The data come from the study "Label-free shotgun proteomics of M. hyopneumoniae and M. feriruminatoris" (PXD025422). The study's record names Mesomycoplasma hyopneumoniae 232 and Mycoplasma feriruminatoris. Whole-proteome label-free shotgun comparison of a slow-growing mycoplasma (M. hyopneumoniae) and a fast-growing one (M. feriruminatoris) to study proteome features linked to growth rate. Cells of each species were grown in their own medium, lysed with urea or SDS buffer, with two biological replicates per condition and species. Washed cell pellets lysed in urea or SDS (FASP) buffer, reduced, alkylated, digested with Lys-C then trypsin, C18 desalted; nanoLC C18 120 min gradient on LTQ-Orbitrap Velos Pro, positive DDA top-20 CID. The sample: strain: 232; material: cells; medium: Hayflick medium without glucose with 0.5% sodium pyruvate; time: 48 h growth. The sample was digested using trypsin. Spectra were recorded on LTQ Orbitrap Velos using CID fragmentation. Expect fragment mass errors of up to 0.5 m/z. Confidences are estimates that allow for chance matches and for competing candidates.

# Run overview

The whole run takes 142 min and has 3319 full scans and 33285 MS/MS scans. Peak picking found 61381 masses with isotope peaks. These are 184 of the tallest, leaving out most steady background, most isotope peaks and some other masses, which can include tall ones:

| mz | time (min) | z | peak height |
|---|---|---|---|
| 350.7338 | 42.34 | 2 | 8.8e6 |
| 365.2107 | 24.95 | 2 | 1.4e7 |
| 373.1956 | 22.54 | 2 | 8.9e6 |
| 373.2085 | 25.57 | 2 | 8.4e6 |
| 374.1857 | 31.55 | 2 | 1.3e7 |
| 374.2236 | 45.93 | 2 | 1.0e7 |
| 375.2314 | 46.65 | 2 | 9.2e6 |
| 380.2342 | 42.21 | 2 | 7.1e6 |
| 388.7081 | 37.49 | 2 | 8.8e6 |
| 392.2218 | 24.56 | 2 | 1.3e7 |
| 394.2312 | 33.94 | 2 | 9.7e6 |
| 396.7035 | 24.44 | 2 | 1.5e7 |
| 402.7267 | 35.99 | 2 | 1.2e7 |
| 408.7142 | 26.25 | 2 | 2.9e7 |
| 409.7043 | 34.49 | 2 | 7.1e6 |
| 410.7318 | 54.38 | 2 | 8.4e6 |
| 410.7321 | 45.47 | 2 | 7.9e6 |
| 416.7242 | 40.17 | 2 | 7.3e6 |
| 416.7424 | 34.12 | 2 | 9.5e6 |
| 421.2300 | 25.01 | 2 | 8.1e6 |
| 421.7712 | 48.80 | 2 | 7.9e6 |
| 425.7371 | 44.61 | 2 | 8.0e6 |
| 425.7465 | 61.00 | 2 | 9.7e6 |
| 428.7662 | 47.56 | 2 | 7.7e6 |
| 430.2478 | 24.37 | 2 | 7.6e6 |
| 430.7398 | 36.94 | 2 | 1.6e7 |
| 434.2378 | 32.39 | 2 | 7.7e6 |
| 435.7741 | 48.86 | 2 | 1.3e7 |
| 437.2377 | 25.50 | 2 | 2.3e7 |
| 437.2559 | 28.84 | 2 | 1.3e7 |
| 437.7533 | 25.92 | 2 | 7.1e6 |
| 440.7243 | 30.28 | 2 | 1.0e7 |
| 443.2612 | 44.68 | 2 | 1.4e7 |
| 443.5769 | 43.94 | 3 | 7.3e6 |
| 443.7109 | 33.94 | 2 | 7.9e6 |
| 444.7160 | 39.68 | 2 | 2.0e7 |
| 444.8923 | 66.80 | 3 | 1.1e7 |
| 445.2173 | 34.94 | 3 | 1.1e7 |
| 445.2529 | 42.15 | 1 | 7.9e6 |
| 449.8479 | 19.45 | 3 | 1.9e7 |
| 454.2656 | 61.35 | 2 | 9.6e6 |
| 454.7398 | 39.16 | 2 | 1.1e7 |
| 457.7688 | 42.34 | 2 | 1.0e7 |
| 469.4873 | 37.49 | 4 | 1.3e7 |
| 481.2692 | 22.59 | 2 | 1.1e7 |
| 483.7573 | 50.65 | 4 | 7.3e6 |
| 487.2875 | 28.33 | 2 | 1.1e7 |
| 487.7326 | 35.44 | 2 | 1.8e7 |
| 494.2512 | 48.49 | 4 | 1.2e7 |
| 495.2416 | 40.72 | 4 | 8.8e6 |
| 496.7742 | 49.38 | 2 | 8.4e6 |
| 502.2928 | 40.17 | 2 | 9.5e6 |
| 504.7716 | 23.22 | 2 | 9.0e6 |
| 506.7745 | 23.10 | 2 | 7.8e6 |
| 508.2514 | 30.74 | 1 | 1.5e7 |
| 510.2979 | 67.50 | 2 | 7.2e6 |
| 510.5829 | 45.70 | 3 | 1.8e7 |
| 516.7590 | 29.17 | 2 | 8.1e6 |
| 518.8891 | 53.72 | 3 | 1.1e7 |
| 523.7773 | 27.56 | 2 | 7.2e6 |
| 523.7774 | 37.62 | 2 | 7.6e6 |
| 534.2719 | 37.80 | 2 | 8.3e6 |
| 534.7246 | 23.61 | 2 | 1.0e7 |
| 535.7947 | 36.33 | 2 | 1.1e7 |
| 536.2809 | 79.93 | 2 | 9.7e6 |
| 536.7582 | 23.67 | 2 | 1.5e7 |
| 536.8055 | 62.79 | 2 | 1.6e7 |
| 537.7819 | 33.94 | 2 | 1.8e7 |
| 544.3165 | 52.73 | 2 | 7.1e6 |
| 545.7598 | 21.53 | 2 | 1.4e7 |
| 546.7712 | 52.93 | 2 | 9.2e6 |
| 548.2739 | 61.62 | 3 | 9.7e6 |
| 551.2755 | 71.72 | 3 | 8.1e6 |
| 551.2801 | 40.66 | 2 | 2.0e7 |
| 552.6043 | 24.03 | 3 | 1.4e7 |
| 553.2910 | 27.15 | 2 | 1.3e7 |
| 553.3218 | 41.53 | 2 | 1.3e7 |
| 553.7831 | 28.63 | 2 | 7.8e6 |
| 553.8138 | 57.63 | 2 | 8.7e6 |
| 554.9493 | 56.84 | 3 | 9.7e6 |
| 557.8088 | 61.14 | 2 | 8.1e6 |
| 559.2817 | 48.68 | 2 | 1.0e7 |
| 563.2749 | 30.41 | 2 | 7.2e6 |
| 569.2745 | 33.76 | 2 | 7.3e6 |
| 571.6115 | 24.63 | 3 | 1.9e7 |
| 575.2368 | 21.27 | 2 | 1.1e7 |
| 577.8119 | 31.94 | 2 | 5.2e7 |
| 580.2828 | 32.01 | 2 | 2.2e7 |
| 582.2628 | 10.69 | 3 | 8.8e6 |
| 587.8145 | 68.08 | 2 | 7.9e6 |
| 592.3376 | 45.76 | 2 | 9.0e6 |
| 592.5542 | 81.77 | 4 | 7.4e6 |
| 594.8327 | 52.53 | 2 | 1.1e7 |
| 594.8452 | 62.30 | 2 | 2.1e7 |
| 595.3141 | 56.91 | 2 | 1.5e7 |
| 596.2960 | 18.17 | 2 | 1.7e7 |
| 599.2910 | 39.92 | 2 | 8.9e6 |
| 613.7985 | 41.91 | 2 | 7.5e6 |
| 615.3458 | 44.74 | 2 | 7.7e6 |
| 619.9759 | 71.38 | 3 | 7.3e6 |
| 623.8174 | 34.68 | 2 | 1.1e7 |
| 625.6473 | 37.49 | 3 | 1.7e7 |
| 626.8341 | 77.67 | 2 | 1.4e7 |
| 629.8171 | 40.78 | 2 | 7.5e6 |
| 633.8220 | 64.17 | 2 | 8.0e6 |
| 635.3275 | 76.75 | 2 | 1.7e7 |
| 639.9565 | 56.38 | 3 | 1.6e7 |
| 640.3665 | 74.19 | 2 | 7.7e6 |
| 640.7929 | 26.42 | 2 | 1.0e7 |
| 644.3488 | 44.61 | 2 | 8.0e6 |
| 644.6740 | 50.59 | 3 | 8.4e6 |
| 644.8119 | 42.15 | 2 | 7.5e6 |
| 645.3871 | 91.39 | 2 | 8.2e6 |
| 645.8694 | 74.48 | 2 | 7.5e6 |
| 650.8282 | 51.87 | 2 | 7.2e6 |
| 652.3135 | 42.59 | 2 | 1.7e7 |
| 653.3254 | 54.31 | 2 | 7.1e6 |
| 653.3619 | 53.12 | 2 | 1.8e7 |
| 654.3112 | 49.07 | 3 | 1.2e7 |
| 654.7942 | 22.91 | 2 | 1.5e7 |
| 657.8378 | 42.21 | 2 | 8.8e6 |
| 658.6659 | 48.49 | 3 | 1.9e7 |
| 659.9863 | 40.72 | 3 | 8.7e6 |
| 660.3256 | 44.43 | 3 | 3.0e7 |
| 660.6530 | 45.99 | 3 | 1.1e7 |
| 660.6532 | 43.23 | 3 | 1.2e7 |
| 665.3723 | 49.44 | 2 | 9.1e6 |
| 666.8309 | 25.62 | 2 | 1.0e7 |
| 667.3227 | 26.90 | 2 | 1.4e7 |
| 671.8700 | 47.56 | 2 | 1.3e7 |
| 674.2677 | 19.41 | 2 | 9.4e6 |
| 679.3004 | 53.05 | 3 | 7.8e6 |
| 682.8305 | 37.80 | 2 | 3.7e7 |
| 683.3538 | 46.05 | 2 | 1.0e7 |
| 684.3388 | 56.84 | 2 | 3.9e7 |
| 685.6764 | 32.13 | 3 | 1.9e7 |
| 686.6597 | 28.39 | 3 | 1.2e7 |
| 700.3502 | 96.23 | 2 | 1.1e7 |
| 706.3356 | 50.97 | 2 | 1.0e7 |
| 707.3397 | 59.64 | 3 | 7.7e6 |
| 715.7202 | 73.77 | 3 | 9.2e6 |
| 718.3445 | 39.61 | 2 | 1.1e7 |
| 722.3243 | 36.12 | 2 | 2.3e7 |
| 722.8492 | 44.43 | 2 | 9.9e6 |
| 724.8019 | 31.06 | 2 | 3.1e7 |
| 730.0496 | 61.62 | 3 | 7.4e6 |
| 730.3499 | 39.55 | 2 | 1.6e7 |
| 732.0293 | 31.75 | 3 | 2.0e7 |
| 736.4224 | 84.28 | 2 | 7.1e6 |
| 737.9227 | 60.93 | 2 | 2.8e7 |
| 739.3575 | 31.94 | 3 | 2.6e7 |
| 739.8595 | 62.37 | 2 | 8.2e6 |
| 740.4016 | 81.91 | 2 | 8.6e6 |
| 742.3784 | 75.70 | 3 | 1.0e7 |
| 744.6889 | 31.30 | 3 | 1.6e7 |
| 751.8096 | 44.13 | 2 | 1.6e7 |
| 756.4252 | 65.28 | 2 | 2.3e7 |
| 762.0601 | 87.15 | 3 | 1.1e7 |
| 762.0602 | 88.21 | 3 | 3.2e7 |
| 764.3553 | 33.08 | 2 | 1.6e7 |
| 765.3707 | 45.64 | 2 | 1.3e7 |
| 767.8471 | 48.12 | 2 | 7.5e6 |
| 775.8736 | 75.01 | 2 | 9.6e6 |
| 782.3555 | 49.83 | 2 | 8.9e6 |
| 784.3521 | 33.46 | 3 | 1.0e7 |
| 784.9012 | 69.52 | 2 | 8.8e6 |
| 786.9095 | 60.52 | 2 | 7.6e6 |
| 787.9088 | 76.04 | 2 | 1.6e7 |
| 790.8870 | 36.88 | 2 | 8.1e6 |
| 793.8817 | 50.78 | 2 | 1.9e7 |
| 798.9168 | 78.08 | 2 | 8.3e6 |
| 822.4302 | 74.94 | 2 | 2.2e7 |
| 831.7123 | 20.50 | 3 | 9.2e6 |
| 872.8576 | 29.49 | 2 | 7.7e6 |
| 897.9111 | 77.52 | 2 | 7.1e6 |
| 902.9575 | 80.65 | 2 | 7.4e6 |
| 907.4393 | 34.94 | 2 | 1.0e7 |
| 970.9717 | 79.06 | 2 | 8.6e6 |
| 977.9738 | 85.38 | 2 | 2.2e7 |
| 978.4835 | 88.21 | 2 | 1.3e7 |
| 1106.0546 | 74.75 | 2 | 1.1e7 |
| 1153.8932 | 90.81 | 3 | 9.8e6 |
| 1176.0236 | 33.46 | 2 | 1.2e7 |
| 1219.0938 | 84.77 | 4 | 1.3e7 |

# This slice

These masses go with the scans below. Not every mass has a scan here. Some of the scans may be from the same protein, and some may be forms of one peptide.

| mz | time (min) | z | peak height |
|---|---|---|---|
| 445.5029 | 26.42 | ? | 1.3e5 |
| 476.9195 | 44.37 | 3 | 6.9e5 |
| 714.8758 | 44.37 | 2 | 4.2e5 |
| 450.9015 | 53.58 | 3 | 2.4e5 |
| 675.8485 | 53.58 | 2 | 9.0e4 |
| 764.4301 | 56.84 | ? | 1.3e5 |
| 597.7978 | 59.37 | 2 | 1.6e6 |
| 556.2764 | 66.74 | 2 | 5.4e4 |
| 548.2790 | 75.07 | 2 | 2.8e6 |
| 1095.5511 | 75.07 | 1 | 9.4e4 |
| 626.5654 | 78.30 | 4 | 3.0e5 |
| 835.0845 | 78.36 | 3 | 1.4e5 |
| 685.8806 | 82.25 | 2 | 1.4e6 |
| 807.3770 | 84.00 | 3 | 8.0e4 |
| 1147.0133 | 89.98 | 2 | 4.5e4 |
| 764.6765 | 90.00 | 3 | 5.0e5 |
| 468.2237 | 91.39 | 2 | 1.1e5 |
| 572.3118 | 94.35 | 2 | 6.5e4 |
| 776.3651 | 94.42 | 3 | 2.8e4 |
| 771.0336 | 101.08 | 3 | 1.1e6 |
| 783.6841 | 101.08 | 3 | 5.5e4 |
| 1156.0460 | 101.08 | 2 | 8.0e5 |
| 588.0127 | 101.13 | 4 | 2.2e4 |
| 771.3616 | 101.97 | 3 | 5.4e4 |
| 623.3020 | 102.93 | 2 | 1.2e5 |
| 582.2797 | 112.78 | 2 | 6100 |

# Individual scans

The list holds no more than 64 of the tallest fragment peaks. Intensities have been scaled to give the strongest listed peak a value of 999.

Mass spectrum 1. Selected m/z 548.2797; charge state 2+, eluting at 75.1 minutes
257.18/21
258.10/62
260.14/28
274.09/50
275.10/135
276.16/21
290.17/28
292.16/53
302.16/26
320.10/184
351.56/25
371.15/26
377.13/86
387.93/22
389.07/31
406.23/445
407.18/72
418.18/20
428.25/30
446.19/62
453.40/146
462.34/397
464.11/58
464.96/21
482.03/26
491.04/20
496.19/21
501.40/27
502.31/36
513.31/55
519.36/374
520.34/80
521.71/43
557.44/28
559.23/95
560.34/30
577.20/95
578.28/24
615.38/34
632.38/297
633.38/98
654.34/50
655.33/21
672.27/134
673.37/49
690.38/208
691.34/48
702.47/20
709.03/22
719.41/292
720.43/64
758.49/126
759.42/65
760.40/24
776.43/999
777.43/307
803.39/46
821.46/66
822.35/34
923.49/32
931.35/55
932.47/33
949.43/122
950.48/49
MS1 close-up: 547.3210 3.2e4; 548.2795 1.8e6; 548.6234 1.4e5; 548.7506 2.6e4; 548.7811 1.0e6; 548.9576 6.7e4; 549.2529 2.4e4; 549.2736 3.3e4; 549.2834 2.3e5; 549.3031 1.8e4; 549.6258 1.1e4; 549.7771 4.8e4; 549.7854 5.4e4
Assigned peaks: 257.18: y2-H2O | 258.10: y2-NH3 | 275.10: y2 | 292.16: a3 | 302.16: b3-H2O | 320.10: b3 | 377.13: b4 | 406.23: y3 | 407.18: y3 13C | 446.19: b5-H2O | 453.40: y8-H2O 2+ | 462.34: y8 2+ | 464.11: b5 | 464.96: b5 13C | 502.31: y4-NH3 | 519.36: y4 | 520.34: y4 13C | 559.23: b6-H2O | 560.34: b6-H2O 13C | 577.20: b6 | 578.28: b6 13C | 615.38: y5-NH3 | 632.38: y5 | 633.38: y5 13C | 672.27: b7-H2O | 673.37: b7-H2O 13C | 690.38: b7 | 691.34: b7 13C | 702.47: y6-NH3 | 719.41: y6 | 720.43: y6 13C | 758.49: y7-H2O | 776.43: y7 | 777.43: y7 13C | 803.39: b8-H2O | 821.46: b8 | 822.35: b8 13C | 923.49: y8 | 931.35: b9-H2O | 949.43: b9 | 950.48: b9 13C
First choice: DGFGSLIMQK
Confidence: confident
From: Endo-1,4-beta-glucanase (celM, Q601F0, Mesomycoplasma hyopneumoniae)

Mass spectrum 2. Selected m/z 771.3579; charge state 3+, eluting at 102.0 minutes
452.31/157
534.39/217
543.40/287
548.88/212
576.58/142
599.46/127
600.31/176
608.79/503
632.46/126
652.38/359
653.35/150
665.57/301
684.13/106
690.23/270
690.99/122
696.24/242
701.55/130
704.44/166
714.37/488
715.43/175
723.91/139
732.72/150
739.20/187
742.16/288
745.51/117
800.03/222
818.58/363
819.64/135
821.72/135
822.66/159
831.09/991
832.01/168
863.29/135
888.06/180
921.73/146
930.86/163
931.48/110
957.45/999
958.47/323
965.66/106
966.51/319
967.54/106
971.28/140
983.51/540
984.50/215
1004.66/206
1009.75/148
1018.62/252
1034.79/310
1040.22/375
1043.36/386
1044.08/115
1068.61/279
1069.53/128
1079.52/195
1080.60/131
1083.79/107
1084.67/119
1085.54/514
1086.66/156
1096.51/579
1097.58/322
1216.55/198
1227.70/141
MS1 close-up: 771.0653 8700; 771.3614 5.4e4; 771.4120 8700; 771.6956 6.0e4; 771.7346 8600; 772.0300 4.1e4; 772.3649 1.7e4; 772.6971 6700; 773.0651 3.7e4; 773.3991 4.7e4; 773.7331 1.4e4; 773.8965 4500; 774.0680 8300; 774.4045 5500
Assigned peaks: 452.31: y4 | 543.40: y9 2+ | 548.88: b9 2+ | 599.46: y5 | 608.79: y10 2+ | 652.38: b5 | 653.35: b5 13C | 665.57: y11 2+ | 714.37: y6 | 715.43: y6 13C | 739.20: y12 2+ | 800.03: b13 2+ | 831.09: y14 2+ | 888.06: y15 2+ | 930.86: b15 2+ | 957.45: y8 | 958.47: y8 13C | 966.51: b8-NH3 | 967.54: b8-NH3 13C | 983.51: b8 | 984.50: b8 13C | 1004.66: b16 2+ | 1018.62: y17 2+ | 1040.22: b17 2+ | 1083.79: b18 2+ | 1085.54: y9 | 1086.66: y9 13C | 1096.51: b9 | 1097.58: b9 13C | 1216.55: y10 | 1227.70: b10
First choice: IYFNNPSFLMQN[Deamidated]QDFFASK
Confidence: leaning
Not ruled out: IYFNNPSFLMQNQ[Deamidated]DFFASK (doubtful)
From: Endo-1,4-beta-glucanase (celM, Q601F0, Mesomycoplasma hyopneumoniae)

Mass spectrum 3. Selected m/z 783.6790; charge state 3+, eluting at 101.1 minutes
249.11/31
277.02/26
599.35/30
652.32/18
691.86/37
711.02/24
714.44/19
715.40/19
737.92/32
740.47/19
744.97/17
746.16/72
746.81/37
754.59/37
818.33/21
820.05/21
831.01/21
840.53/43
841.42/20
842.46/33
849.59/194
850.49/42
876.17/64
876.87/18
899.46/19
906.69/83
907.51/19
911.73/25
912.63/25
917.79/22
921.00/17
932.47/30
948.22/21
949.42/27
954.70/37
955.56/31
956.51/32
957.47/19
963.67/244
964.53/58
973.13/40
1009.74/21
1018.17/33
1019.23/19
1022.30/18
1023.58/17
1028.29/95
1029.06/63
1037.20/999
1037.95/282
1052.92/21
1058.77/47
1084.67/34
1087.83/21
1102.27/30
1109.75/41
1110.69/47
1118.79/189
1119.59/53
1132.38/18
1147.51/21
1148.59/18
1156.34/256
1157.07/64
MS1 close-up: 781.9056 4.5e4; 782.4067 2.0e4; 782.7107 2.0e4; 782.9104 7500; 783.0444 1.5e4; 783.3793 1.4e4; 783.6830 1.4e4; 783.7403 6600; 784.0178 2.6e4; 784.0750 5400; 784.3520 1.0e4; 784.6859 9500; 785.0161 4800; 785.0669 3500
Assigned peaks: none made
First choice: no peptide assigned

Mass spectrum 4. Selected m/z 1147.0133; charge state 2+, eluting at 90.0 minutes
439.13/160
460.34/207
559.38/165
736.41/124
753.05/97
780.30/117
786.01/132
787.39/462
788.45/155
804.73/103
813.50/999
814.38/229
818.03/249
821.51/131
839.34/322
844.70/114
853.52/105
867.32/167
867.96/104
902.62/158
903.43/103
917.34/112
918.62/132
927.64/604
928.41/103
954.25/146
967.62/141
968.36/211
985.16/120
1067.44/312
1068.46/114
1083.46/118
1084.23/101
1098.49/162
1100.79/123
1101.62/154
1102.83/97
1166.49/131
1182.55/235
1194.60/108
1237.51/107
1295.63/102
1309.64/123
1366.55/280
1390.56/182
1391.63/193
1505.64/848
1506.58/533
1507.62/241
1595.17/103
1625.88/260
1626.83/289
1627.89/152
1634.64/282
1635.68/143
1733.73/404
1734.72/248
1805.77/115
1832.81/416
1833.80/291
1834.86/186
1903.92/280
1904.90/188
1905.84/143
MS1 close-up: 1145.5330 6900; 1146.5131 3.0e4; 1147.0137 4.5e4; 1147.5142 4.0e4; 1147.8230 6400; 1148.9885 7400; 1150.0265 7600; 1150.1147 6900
Assigned peaks: 439.13: b3 | 460.34: y4 | 559.38: y5 | 787.39: y7 | 788.45: y7 13C | 813.50: y14 2+ | 818.03: b13 2+ | 902.62: y8 | 903.43: y8 13C | 918.62: y16-H2O 2+ | 927.64: y16 2+ | 985.16: y17 2+ | 1098.49: b9 | 1194.60: y10 | 1390.56: b11 | 1391.63: b11 13C | 1505.64: b12 | 1506.58: b12 13C | 1625.88: y14 | 1626.83: y14 13C | 1634.64: b13 | 1635.68: b13 13C | 1733.73: b14 | 1734.72: b14 13C | 1832.81: b15 | 1833.80: b15 13C | 1903.92: b16 | 1904.90: b16 13C
First choice: YC[Carbamidomethyl]DIDGMSRYEDEVVAELK with an M+1 precursor
Confidence: confident
From: Endo-1,4-beta-glucanase (celM, Q601F0, Mesomycoplasma hyopneumoniae)

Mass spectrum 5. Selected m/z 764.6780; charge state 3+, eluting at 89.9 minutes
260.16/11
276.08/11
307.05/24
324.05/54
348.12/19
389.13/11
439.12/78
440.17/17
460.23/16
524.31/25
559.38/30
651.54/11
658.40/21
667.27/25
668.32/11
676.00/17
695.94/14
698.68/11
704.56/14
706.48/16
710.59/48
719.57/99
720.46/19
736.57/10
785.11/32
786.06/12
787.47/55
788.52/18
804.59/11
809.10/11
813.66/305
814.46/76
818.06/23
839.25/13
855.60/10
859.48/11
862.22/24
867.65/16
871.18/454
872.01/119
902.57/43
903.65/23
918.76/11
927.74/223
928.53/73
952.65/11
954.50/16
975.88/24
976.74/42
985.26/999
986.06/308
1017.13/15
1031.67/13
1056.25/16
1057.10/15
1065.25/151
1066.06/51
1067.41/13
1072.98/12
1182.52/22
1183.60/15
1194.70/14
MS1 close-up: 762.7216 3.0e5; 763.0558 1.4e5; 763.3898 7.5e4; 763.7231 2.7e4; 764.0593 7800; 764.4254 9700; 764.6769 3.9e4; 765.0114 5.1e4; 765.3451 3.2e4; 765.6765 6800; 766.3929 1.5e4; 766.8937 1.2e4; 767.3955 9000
Assigned peaks: 324.05: b2 | 439.12: b3 | 440.17: b3 13C | 559.38: y5 | 658.40: y6 | 667.27: b5 | 668.32: b5 13C | 719.57: y12 2+ | 785.11: y13 2+ | 787.47: y7 | 788.52: y7 13C | 813.66: y14 2+ | 818.06: b13 2+ | 871.18: y15 2+ | 902.57: y8 | 903.65: y8 13C | 927.74: y16 2+ | 985.26: y17 2+ | 1065.25: y18 2+
First choice: YC[Carbamidomethyl]DIDGMSRYEDEVVAELK
Confidence: confident
From: Endo-1,4-beta-glucanase (celM, Q601F0, Mesomycoplasma hyopneumoniae)

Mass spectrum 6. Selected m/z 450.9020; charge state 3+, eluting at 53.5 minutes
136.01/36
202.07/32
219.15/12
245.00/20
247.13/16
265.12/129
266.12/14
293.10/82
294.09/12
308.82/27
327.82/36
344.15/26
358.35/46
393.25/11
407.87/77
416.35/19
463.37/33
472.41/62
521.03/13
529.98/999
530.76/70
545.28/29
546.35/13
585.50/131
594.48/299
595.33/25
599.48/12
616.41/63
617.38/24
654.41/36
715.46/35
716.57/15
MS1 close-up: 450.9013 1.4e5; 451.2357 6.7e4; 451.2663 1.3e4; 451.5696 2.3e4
Assigned peaks: 265.12: a2 | 293.10: b2 | 308.82: y5 2+ | 358.35: y6 2+ | 407.87: y7 2+ | 463.37: y8-H2O 2+ | 472.41: y8 2+ | 529.98: y9 2+ | 545.28: y4 | 546.35: y4 13C | 585.50: y10-H2O 2+ | 594.48: y10 2+ | 616.41: y5 | 617.38: y5 13C | 715.46: y6 | 716.57: y6 13C
First choice: YEDEVVAELKR
Confidence: confident
From: Endo-1,4-beta-glucanase (celM, Q601F0, Mesomycoplasma hyopneumoniae)

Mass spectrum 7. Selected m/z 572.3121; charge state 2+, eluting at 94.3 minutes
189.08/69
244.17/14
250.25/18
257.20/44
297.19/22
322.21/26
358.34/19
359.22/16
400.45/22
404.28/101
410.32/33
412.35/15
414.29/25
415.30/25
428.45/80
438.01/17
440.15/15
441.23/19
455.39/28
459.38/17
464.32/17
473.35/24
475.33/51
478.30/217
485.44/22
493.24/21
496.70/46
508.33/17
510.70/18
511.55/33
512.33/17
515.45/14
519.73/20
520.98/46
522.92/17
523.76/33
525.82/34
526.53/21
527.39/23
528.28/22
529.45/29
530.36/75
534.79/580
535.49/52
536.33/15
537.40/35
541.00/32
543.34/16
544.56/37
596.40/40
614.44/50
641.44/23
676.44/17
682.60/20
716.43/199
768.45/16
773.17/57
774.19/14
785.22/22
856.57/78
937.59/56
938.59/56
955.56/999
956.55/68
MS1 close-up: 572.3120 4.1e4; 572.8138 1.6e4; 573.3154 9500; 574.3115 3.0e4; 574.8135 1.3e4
Assigned peaks: 189.08: y2 | 297.19: b4-H2O | 410.32: b5-H2O | 428.45: b5 | 455.39: y5-H2O | 473.35: y5 | 530.36: y6 | 596.40: b6-H2O | 614.44: b6 | 716.43: y7 | 856.57: b9 | 937.59: b10-H2O | 955.56: b10 | 956.55: b10 13C
First choice: SIGGIWGNAVIG
Confidence: confident
From: Endo-1,4-beta-glucanase (celM, Q601F0, Mesomycoplasma hyopneumoniae)

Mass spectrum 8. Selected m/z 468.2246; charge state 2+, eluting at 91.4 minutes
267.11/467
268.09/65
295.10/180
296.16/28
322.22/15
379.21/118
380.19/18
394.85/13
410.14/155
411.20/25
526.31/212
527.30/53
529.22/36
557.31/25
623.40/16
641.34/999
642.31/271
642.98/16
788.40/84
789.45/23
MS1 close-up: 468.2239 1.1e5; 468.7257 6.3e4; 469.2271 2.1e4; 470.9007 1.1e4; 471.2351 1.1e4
Assigned peaks: 267.11: a2 | 295.10: b2 | 322.22: y2 | 379.21: y3 | 380.19: y3 13C | 410.14: b3 | 411.20: b3 13C | 526.31: y4 | 527.30: y4 13C | 529.22: a4 | 557.31: b4 | 623.40: y5-H2O | 641.34: y5 | 642.31: y5 13C | 788.40: y6 | 789.45: y6 13C
First choice: FFDFGFR
Confidence: confident
From: Endo-1,4-beta-glucanase (celM, Q601F0, Mesomycoplasma hyopneumoniae)

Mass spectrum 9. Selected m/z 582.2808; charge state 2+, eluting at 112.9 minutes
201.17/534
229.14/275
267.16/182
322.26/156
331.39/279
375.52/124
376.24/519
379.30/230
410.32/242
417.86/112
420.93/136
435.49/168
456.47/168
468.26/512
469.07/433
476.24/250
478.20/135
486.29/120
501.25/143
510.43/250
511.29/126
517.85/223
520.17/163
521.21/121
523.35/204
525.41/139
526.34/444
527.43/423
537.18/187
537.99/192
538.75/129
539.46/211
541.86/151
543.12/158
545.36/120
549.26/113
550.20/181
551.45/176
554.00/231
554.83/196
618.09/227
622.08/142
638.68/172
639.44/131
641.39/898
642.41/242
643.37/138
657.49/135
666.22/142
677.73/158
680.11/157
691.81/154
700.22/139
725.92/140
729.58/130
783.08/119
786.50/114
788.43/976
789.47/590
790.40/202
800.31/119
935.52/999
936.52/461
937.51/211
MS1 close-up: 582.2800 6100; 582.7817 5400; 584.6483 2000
Compared with scan 8, this peptide measures about 228.11 Da heavier. The peaks in common include that scan's y2, y3, y4, y5 and y6. Moved by the same mass: scan 8's b2 to 523.35 (b4 here).
Assigned peaks: 201.17: a2 | 229.14: b2 | 322.26: y2 | 376.24: b3 | 379.30: y3 | 468.26: y7 2+ | 523.35: b4 | 526.34: y4 | 641.39: y5 | 642.41: y5 13C | 788.43: y6 | 789.47: y6 13C | 935.52: y7 | 936.52: y7 13C
First choice: DLFFDFGFR
Confidence: confident
From: Endo-1,4-beta-glucanase (celM, Q601F0, Mesomycoplasma hyopneumoniae)

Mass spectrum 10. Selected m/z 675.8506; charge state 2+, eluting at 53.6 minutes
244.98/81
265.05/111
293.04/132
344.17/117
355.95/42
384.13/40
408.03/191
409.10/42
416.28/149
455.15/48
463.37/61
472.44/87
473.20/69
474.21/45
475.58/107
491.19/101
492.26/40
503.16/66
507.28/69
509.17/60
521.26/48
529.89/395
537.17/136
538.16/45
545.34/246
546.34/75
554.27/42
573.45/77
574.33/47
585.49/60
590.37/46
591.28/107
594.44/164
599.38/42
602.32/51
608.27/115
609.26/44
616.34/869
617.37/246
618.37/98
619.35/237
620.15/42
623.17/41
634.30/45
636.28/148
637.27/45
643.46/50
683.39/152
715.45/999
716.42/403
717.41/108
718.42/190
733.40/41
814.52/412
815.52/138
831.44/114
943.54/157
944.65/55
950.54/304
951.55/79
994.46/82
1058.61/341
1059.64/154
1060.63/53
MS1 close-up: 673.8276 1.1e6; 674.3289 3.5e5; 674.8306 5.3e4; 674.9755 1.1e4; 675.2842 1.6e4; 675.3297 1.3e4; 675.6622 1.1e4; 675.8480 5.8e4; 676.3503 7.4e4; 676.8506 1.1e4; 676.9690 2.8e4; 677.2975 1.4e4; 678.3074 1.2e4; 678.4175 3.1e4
The same neutral mass as scan 6, at another charge and at about the same time. Recurring here: scan 6's b2, y4, y5, y6, y8 2+, y9 2+ and y10 2+.
Assigned peaks: 265.05: a2 | 293.04: b2 | 408.03: b3 | 409.10: b3 13C | 416.28: y3 | 472.44: y8 2+ | 509.17: a4 | 529.89: y9 2+ | 537.17: b4 | 538.16: b4 13C | 545.34: y4 | 546.34: y4 13C | 594.44: y10 2+ | 599.38: y5-NH3 | 608.27: a5 | 616.34: y5 | 617.37: y5 13C | 636.28: b5 | 637.27: b5 13C | 715.45: y6 | 716.42: y6 13C | 814.52: y7 | 815.52: y7 13C | 943.54: y8 | 944.65: y8 13C | 1058.61: y9 | 1059.64: y9 13C
First choice: YEDEVVAELKR
Confidence: confident
From: Endo-1,4-beta-glucanase (celM, Q601F0, Mesomycoplasma hyopneumoniae)

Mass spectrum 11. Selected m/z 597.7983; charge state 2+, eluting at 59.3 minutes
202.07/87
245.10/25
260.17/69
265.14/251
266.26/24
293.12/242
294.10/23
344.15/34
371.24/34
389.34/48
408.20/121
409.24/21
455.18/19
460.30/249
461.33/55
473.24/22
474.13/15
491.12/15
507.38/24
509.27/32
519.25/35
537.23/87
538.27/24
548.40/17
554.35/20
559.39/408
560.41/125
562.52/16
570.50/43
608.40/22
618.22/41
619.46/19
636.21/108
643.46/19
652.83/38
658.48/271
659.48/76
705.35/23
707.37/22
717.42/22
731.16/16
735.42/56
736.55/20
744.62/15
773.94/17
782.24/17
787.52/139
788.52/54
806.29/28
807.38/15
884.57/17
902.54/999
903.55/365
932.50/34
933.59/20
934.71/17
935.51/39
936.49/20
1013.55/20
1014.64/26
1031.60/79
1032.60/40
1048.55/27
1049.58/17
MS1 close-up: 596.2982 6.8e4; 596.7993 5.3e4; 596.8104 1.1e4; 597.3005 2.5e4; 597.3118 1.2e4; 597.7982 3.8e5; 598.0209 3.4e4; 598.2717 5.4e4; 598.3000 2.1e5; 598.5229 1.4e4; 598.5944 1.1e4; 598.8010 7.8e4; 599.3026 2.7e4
Relative to scan 6, this peptide measures about 156.10 Da lighter. The peaks in common include that scan's b2. Shifted by that mass: that scan's y4 to 389.34 (y3 here), y5 to 460.30 (y4 here), y6 to 559.39 (y5 here).
Assigned peaks: 260.17: y2 | 265.14: a2 | 293.12: b2 | 371.24: y3-H2O | 389.34: y3 | 408.20: b3 | 409.24: b3 13C | 460.30: y4 | 461.33: y4 13C | 509.27: a4 | 519.25: b4-H2O | 537.23: b4 | 538.27: b4 13C | 559.39: y5 | 560.41: y5 13C | 608.40: a5 | 618.22: b5-H2O | 636.21: b5 | 658.48: y6 | 659.48: y6 13C | 707.37: a6 | 717.42: b6-H2O | 735.42: b6 | 736.55: b6 13C | 787.52: y7 | 806.29: b7 | 807.38: b7 13C | 902.54: y8 | 903.55: y8 13C | 935.51: b8 | 936.49: b8 13C | 1014.64: y9-NH3 | 1031.60: y9 | 1032.60: y9 13C | 1048.55: b9 | 1049.58: b9 13C
First choice: YEDEVVAELK
Confidence: confident
From: Endo-1,4-beta-glucanase (celM, Q601F0, Mesomycoplasma hyopneumoniae)

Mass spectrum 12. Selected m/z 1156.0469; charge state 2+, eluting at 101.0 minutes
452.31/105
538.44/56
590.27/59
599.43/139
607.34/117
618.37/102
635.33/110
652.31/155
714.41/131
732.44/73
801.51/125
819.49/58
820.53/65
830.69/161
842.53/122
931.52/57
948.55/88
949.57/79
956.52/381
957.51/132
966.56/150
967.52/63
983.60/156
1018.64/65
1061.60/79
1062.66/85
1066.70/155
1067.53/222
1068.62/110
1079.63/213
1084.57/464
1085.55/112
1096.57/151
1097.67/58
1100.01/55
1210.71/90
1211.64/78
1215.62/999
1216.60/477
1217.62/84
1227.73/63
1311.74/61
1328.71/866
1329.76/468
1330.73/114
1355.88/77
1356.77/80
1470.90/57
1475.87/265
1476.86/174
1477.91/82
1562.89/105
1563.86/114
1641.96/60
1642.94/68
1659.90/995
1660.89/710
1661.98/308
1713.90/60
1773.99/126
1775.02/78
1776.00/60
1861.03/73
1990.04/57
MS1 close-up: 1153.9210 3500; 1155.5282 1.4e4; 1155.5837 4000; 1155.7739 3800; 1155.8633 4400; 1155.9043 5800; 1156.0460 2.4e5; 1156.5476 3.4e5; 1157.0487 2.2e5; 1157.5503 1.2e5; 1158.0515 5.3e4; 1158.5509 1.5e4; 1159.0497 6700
Assigned peaks: 452.31: y4 | 538.44: b4 | 599.43: y5 | 635.33: b5-NH3 | 652.31: b5 | 714.41: y6 | 732.44: b6-NH3 | 819.49: b7-NH3 | 830.69: y14 2+ | 842.53: y7 | 956.52: y8 | 957.51: y8 13C | 966.56: b8-NH3 | 967.52: b8-NH3 13C | 983.60: b8 | 1067.53: y9-NH3 | 1068.62: y9-NH3 13C | 1079.63: b9-NH3 | 1084.57: y9 | 1085.55: y9 13C | 1096.57: b9 | 1097.67: b9 13C | 1210.71: b10-NH3 | 1211.64: b10-NH3 13C | 1215.62: y10 | 1216.60: y10 13C | 1227.73: b10 | 1311.74: y11-NH3 | 1328.71: y11 | 1329.76: y11 13C | 1355.88: b11 | 1356.77: b11 13C | 1475.87: y12 | 1476.86: y12 13C | 1562.89: y13 | 1563.86: y13 13C | 1641.96: y14-H2O | 1642.94: y14-NH3 | 1659.90: y14 | 1660.89: y14 13C | 1773.99: y15 | 1775.02: y15 13C | 1990.04: b16-NH3
First choice: IYFNNPSFLMQNQDFFASK
Confidence: confident
From: Endo-1,4-beta-glucanase (celM, Q601F0, Mesomycoplasma hyopneumoniae)

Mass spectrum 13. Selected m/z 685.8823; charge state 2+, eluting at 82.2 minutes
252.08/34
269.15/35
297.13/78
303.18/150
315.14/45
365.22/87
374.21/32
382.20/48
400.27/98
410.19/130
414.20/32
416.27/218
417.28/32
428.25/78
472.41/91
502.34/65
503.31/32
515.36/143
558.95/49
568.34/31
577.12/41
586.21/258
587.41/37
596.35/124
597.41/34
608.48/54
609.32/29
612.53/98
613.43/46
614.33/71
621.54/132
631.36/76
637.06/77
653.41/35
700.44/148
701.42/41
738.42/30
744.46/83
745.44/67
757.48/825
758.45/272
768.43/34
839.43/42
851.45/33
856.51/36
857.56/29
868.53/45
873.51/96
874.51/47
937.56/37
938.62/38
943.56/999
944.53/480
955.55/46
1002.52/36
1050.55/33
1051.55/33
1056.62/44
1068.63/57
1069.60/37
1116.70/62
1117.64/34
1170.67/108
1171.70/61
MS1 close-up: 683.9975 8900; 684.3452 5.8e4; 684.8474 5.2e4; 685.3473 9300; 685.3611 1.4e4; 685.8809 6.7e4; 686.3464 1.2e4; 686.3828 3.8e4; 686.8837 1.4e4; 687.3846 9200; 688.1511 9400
Against scan 7, the neutral mass is about 227.14 Da heavier. The peaks in common include scan 7's b5, b6, b9 and b10. Shifted by that mass: that scan's y2 to 416.27 (y4 here), y5 to 700.44 (y7 here), y6 to 757.48 (y8 here), y7 to 943.56 (y9 here).
Assigned peaks: 297.13: b4-H2O | 303.18: y3 | 315.14: b4 | 400.27: a5 | 410.19: b5-H2O | 416.27: y4 | 417.28: y4 13C | 428.25: b5 | 472.41: y9 2+ | 515.36: y5 | 568.34: y6-H2O | 596.35: b6-H2O | 597.41: b6-H2O 13C | 614.33: b6 | 653.41: b7-H2O | 700.44: y7 | 701.42: y7 13C | 757.48: y8 | 758.45: y8 13C | 768.43: b8-NH3 | 839.43: b9-NH3 | 856.51: b9 | 937.56: b10-H2O | 943.56: y9 | 944.53: y9 13C | 955.55: b10 | 1050.55: b11-H2O | 1056.62: y10 | 1068.63: b11 | 1069.60: b11 13C | 1170.67: y12 | 1171.70: y12 13C
First choice: SIGGIWGNAVIGAR
Confidence: confident
From: Endo-1,4-beta-glucanase (celM, Q601F0, Mesomycoplasma hyopneumoniae)

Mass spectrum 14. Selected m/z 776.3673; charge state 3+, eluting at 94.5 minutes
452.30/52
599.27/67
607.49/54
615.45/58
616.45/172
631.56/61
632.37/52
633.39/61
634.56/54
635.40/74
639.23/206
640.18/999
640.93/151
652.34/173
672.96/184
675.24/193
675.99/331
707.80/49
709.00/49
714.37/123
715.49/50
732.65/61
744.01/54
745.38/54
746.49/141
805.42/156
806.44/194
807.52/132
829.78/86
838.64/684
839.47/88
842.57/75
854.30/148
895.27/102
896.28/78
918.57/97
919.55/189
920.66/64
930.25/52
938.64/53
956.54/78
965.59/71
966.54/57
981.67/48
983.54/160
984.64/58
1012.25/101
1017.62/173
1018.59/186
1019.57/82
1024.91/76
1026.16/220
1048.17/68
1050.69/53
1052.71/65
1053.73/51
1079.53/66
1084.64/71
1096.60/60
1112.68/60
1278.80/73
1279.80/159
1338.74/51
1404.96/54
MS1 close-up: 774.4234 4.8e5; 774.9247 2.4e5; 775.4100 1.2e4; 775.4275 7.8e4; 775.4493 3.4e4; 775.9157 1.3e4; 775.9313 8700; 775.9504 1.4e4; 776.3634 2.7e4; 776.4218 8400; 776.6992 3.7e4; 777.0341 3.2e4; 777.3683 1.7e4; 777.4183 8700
Compared with scan 12, this peptide measures about 16.00 Da heavier. The peaks in common include scan 12's b8, b9, y4, y5, y6, y7, y8 and y9. Moved by the same mass, divided by the ion's charge: scan 12's y14 2+ to 838.64.
Assigned peaks: 452.30: y4 | 599.27: y5 | 616.45: y10 2+ | 635.40: b5-NH3 | 652.34: b5 | 672.96: y11 2+ | 714.37: y6 | 715.49: y6 13C | 746.49: y12 2+ | 838.64: y14 2+ | 842.57: y7 | 895.27: y15 2+ | 956.54: y8 | 983.54: b8 | 984.64: b8 13C | 1012.25: b16 2+ | 1026.16: y17 2+ | 1084.64: y9 | 1096.60: b9
First choice: IYFNNPSFLM[Oxidation]QNQDFFASK
Confidence: confident
From: Endo-1,4-beta-glucanase (celM, Q601F0, Mesomycoplasma hyopneumoniae)

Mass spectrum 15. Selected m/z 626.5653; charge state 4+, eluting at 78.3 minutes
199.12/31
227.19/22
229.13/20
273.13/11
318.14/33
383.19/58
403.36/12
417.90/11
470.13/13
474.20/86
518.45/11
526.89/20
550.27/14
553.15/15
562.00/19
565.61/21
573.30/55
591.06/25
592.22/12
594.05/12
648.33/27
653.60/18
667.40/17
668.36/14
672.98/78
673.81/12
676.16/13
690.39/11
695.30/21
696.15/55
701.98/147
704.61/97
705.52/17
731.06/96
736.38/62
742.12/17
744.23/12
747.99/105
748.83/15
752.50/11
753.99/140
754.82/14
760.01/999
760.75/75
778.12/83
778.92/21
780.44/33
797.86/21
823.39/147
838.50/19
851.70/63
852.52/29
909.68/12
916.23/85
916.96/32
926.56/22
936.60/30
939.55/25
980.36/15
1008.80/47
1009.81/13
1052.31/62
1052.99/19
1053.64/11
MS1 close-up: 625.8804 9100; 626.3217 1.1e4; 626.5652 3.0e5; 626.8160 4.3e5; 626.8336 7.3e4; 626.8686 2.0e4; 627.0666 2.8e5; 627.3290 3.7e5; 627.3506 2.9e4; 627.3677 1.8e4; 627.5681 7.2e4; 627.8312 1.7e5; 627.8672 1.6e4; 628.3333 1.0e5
Assigned peaks: 199.12: a2 | 227.19: b2 | 383.19: b4-H2O | 701.98: y19 3+ | 704.61: y13 2+ | 731.06: y20 3+ | 778.12: y14 2+ | 780.44: y6-H2O | 851.70: y15 2+ | 916.23: y16 2+ | 1008.80: y18 2+ | 1052.31: y19 2+
First choice: LISSSGQEFFGVAGHTSIHIMER
Confidence: confident
From: Endo-1,4-beta-glucanase (celM, Q601F0, Mesomycoplasma hyopneumoniae)

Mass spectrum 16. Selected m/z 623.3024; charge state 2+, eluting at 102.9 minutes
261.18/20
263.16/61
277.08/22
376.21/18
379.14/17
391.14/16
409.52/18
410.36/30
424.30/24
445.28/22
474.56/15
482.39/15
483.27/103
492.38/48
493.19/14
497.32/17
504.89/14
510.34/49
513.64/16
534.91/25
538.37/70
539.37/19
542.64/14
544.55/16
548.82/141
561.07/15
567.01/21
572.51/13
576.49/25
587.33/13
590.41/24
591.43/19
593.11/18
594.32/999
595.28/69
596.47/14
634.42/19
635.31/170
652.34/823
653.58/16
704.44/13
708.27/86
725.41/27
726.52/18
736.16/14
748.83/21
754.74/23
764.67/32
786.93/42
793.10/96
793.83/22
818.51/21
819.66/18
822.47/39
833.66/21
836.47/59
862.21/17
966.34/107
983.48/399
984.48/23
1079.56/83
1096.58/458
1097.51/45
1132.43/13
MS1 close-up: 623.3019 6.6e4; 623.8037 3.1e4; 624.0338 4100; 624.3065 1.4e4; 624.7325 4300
Relative to scan 12, this peptide measures about 1065.49 Da lighter. Shared peaks include scan 12's b4, b5, b8 and b9. Shifted by that mass: that scan's y11 to 263.16 (y2 here), y12 to 410.36 (y3 here), y14 to 594.32 (y5 here), y15 to 708.27 (y6 here).
Assigned peaks: 263.16: y2 | 277.08: b2 | 410.36: y3 | 424.30: b3 | 510.34: a4 | 538.37: b4 | 539.37: b4 13C | 594.32: y5 | 595.28: y5 13C | 635.31: b5-NH3 | 652.34: b5 | 708.27: y6 | 818.51: b7-H2O | 822.47: y7 | 836.47: b7 | 966.34: b8-NH3 | 983.48: b8 | 984.48: b8 13C | 1079.56: b9-NH3 | 1096.58: b9 | 1097.51: b9 13C
First choice: IYFNNPSFLM
Confidence: confident
From: Endo-1,4-beta-glucanase (celM, Q601F0, Mesomycoplasma hyopneumoniae)

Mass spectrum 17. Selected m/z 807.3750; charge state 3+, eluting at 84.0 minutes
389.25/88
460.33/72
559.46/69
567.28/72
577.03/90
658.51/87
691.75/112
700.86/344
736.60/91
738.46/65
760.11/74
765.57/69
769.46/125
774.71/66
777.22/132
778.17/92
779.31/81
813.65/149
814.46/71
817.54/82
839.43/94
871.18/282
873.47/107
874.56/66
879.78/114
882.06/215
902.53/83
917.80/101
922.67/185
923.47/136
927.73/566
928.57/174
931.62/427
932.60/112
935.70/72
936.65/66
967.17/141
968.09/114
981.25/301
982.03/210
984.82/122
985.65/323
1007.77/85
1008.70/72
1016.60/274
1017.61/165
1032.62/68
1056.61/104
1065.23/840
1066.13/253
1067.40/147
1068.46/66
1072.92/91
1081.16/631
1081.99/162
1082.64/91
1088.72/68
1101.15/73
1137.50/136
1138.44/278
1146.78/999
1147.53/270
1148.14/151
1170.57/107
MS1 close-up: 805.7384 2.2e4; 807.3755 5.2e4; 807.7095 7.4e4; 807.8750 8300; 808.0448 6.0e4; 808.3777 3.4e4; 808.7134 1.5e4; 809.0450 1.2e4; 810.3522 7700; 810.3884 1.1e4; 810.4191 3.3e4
Compared with scan 5, the neutral mass is about 128.09 Da heavier. Shared peaks include scan 5's y5, y6, y8, y14 2+, y15 2+, y16 2+, y17 2+ and y18 2+. Shifted by that mass, divided by the ion's charge: scan 5's b3 to 567.28 (b4 here), b13 2+ to 882.06 (b14 2+ here).
Assigned peaks: 389.25: y3 | 460.33: y4 | 559.46: y5 | 567.28: b4 | 658.51: y6 | 760.11: b12 2+ | 769.46: y7-H2O | 813.65: y14 2+ | 817.54: b13 2+ | 871.18: y15 2+ | 882.06: b14 2+ | 902.53: y8 | 927.73: y16 2+ | 931.62: b15 2+ | 981.25: b16 2+ | 984.82: y17 2+ | 1016.60: b17 2+ | 1065.23: y18 2+ | 1081.16: b18 2+ | 1137.50: b19 2+ or y19-H2O 2+ | 1146.78: y19 2+
First choice: KYC[Carbamidomethyl]DIDGMSRYEDEVVAELK
Confidence: confident
From: Endo-1,4-beta-glucanase (celM, Q601F0, Mesomycoplasma hyopneumoniae)

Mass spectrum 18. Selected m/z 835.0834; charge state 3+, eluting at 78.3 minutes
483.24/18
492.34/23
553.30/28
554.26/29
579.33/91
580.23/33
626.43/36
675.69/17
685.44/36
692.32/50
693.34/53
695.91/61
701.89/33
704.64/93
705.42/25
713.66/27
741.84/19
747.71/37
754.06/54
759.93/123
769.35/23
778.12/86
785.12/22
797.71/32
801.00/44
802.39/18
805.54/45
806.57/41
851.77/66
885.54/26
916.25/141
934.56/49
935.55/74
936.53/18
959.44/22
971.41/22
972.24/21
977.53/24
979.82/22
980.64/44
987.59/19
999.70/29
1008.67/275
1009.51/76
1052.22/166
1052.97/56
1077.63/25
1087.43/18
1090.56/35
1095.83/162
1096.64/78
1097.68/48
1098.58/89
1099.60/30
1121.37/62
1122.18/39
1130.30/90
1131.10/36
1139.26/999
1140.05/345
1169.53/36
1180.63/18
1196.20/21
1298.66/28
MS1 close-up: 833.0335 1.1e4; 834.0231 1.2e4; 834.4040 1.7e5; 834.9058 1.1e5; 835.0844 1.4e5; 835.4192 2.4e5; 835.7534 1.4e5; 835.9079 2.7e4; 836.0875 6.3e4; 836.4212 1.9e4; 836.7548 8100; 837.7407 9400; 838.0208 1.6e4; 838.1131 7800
Same neutral mass as scan 15, at another charge and at about the same time. The peaks in common include scan 15's y13 2+, y14 2+, y16 2+, y18 2+ and y19 2+.
Assigned peaks: 626.43: y11 2+ | 685.44: y5 | 704.64: y13 2+ | 778.12: y14 2+ | 802.39: b8 | 885.54: y7 | 916.25: y16 2+ | 1008.67: y18 2+ | 1052.22: y19 2+ | 1095.83: y20 2+ | 1130.30: y21-H2O 2+ | 1139.26: y21 2+ | 1180.63: y10
First choice: LISSSGQEFFGVAGHTSIHIMER
Confidence: confident
From: Endo-1,4-beta-glucanase (celM, Q601F0, Mesomycoplasma hyopneumoniae)

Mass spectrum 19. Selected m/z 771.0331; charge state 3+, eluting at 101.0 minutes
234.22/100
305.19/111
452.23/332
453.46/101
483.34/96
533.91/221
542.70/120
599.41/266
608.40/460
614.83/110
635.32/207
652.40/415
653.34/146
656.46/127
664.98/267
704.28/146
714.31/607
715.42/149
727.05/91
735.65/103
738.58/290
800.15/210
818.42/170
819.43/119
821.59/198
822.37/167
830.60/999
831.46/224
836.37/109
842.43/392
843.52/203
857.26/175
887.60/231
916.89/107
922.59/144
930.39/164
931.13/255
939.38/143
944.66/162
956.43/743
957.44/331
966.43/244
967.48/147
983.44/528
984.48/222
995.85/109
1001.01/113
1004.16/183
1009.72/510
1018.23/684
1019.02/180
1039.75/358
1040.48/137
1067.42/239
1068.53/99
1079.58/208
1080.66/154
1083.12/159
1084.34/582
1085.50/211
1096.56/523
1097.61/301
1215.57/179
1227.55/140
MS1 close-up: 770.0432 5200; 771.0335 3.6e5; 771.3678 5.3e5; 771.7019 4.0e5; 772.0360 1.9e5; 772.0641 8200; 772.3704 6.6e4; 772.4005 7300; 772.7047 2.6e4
Same neutral mass as scan 12, in a different charge state and at about the same time. The peaks in common include scan 12's b9, b10, y4, y6, y7, y8, y10 and y14 2+.
Assigned peaks: 234.22: y2 | 305.19: y3 | 452.23: y4 | 533.91: y9-H2O 2+ | 542.70: y9 2+ | 599.41: y5 or y10-H2O 2+ | 608.40: y10 2+ | 652.40: b5 | 653.34: b5 13C | 664.98: y11 2+ | 714.31: y6 | 715.42: y6 13C | 735.65: b12 2+ | 738.58: y12 2+ | 818.42: b7-H2O | 830.60: y14 2+ | 836.37: b7 | 842.43: y7 | 843.52: y7 13C | 887.60: y15 2+ | 930.39: b15 2+ | 939.38: y8-NH3 | 944.66: y16 2+ | 956.43: y8 | 957.44: y8 13C | 966.43: b8-NH3 | 967.48: b8-NH3 13C | 983.44: b8 | 984.48: b8 13C | 1004.16: b16 2+ | 1018.23: y17 2+ | 1039.75: b17 2+ | 1067.42: y9-NH3 | 1068.53: y9-NH3 13C | 1083.12: b18 2+ | 1096.56: b9 | 1097.61: b9 13C | 1215.57: y10 | 1227.55: b10
First choice: IYFNNPSFLMQNQDFFASK
Confidence: confident
From: Endo-1,4-beta-glucanase (celM, Q601F0, Mesomycoplasma hyopneumoniae)

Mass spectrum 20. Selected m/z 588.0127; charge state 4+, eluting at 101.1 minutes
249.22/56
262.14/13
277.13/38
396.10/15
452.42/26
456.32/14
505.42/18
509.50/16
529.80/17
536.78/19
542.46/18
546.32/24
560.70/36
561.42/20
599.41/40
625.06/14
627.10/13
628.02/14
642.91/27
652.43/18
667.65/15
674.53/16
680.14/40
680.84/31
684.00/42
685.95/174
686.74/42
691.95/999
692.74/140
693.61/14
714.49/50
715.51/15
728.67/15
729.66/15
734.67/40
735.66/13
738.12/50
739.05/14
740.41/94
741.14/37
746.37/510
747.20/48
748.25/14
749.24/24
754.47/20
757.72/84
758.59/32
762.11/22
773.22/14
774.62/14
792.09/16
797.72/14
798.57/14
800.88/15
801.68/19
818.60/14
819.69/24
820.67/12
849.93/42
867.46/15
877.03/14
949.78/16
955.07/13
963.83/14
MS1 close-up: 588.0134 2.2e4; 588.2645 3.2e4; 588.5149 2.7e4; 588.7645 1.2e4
Assigned peaks: 249.22: a2 | 277.13: b2 | 452.42: y4 | 599.41: y5 | 684.00: y11 2+ | 757.72: y12 2+
First choice: IYFNNPSFLMQNQDFFASK, carrying a calcium ion in place of two protons (+37.947 Da) at an undetermined site
Confidence: tentative
From: Endo-1,4-beta-glucanase (celM, Q601F0, Mesomycoplasma hyopneumoniae), if the peptide is right

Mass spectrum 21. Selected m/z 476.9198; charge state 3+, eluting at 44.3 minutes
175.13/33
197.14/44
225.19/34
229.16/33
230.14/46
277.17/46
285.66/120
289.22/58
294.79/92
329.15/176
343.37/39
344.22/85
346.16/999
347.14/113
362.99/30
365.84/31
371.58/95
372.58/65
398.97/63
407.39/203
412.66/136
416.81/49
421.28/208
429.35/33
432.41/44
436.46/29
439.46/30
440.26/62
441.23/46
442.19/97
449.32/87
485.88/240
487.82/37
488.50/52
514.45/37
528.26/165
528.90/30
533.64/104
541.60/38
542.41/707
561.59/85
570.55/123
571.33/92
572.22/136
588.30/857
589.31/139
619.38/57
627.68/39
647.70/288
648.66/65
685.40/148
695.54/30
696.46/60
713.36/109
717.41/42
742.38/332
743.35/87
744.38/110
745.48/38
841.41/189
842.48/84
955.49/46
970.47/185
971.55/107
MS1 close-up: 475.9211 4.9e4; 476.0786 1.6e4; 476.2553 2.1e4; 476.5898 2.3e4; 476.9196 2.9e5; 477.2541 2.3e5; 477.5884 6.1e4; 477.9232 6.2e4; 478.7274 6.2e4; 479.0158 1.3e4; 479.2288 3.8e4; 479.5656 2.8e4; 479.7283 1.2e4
Assigned peaks: 175.13: y1 | 229.16: b4 2+ | 289.22: y2 | 294.79: y5 2+ | 329.15: b3 | 343.37: b6 2+ | 344.22: y6 2+ | 346.16: y3 | 371.58: b7 2+ | 412.66: b8-NH3 2+ or b8-H2O 2+ | 421.28: b8 2+ | 440.26: b4-NH3 | 442.19: y4-NH3 | 485.88: b9 2+ | 542.41: b10 2+ | 572.22: b5 | 588.30: y5 | 589.31: y5 13C | 685.40: b6 | 742.38: b7 | 743.35: b7 13C | 744.38: y7 | 745.48: y7 13C | 841.41: b8 | 842.48: b8 13C | 955.49: y9-NH3 | 970.47: b9 | 971.55: b9 13C
First choice: KEAQDLGVEIGNR
Confidence: confident
From: Endo-1,4-beta-glucanase (celM, Q601F0, Mesomycoplasma hyopneumoniae)

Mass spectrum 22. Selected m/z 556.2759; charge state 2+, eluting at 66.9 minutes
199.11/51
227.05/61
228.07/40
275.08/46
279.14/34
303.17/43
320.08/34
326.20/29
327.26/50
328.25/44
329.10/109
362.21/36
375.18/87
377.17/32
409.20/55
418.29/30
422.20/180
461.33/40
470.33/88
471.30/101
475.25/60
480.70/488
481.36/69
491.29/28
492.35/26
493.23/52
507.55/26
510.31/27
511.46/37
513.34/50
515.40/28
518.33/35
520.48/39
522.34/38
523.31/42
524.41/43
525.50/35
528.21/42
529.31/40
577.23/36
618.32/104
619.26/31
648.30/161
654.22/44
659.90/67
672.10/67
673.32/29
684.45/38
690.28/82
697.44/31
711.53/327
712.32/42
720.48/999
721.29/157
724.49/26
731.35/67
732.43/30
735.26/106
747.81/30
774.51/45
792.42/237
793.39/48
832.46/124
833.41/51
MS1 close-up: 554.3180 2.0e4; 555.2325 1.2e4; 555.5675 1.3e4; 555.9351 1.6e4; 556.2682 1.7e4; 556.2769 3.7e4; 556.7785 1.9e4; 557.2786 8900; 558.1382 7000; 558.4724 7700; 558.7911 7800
Compared with scan 1, this peptide measures about 15.99 Da heavier. The peaks in common include scan 1's b3, b4, b6, b7 and y2. Shifted by that mass, divided by the ion's charge: scan 1's y3 to 422.20, y5 to 648.30, y6 to 735.26, y7 to 792.42, y8 2+ to 470.33.
Assigned peaks: 275.08: y2 | 320.08: b3 | 377.17: b4 | 422.20: y3 | 470.33: y8 2+ | 577.23: b6 | 648.30: y5 | 690.28: b7 | 735.26: y6 | 792.42: y7 | 793.39: y7 13C
First choice: DGFGSLIM[Oxidation]QK
Confidence: confident
From: Endo-1,4-beta-glucanase (celM, Q601F0, Mesomycoplasma hyopneumoniae)

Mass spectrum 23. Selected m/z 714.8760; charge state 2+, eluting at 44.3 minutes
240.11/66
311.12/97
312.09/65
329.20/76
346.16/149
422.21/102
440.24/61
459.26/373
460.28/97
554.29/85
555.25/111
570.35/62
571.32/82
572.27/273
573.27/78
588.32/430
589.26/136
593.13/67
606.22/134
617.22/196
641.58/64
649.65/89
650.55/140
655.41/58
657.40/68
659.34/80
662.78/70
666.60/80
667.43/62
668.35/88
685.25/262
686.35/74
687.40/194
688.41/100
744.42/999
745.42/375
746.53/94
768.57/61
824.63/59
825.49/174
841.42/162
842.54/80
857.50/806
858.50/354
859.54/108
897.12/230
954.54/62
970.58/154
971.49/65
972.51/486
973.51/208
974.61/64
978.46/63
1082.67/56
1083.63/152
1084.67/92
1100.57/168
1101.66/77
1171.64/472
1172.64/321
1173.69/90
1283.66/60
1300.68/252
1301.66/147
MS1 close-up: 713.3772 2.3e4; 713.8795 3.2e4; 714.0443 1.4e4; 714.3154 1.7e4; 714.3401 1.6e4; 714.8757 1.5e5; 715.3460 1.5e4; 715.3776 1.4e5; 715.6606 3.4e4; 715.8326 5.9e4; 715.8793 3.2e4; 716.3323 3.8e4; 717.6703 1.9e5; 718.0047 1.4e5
Same neutral mass as scan 21, in a different charge state and at about the same time. The peaks in common include scan 21's b5, b6, b8, b9, y3, y5 and y7.
Assigned peaks: 240.11: b2-H2O | 311.12: b3-H2O | 346.16: y3 | 440.24: b4-NH3 | 459.26: y4 | 460.28: y4 13C | 554.29: b5-H2O | 555.25: b5-NH3 | 570.35: y5-H2O | 571.32: y5-NH3 | 572.27: b5 | 573.27: b5 13C | 588.32: y5 | 589.26: y5 13C | 657.40: a6 | 668.35: b6-NH3 | 685.25: b6 | 686.35: b6 13C | 687.40: y6 | 688.41: y6 13C | 744.42: y7 | 745.42: y7 13C | 841.42: b8 | 842.54: b8 13C | 857.50: y8 | 858.50: y8 13C | 954.54: y9-H2O | 970.58: b9 | 971.49: b9 13C | 972.51: y9 | 973.51: y9 13C | 1082.67: y10-H2O | 1083.63: b10 | 1084.67: b10 13C | 1100.57: y10 | 1101.66: y10 13C | 1171.64: y11 | 1172.64: y11 13C | 1283.66: y12-NH3 | 1300.68: y12 | 1301.66: y12 13C
First choice: KEAQDLGVEIGNR
Confidence: confident
From: Endo-1,4-beta-glucanase (celM, Q601F0, Mesomycoplasma hyopneumoniae)

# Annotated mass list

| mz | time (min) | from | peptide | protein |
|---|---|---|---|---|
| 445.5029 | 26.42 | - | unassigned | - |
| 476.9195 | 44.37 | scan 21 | KEAQDLGVEIGNR | celM |
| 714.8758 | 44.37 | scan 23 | KEAQDLGVEIGNR | celM |
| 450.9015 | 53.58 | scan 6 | YEDEVVAELKR | celM |
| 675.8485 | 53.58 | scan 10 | YEDEVVAELKR | celM |
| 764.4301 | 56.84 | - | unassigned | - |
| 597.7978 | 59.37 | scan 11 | YEDEVVAELK | celM |
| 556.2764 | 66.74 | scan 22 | DGFGSLIM[Oxidation]QK | celM |
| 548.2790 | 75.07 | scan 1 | DGFGSLIMQK | celM |
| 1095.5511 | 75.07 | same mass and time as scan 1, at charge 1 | DGFGSLIMQK | celM |
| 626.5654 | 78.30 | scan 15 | LISSSGQEFFGVAGHTSIHIMER | celM |
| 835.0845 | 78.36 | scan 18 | LISSSGQEFFGVAGHTSIHIMER | celM |
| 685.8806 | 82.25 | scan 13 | SIGGIWGNAVIGAR | celM |
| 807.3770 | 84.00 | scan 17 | KYC[Carbamidomethyl]DIDGMSRYEDEVVAELK | celM |
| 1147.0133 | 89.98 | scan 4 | YC[Carbamidomethyl]DIDGMSRYEDEVVAELK with an M+1 precursor | celM |
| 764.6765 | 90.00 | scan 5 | YC[Carbamidomethyl]DIDGMSRYEDEVVAELK | celM |
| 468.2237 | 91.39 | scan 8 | FFDFGFR | celM |
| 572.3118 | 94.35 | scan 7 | SIGGIWGNAVIG | celM |
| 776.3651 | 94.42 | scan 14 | IYFNNPSFLM[Oxidation]QNQDFFASK | celM |
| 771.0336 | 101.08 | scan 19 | IYFNNPSFLMQNQDFFASK | celM |
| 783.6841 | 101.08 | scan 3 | unassigned | - |
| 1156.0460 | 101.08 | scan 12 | IYFNNPSFLMQNQDFFASK | celM |
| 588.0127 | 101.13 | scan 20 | IYFNNPSFLMQNQDFFASK, carrying a calcium ion in place of two protons (+37.947 Da) at an undetermined site (only a guess) | celM, if the peptide is right |
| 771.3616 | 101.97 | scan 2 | IYFNNPSFLMQN[Deamidated]QDFFASK (site uncertain) | celM |
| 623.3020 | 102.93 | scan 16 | IYFNNPSFLM | celM |
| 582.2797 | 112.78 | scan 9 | DLFFDFGFR | celM |

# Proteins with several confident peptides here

- Scans 1, 2, 4, 5, 6, 7, 8, 9, 10, 11, 12, 13, 14, 15, 16, 17, 18, 19, 21, 22 and 23: 13 peptides of Endo-1,4-beta-glucanase (celM, Q601F0, Mesomycoplasma hyopneumoniae). These scans cover residues 9-29, 41-50, 85-98, 101-123, 134-142 and 145-176 of its 356 residues. Scan 20 may belong here too.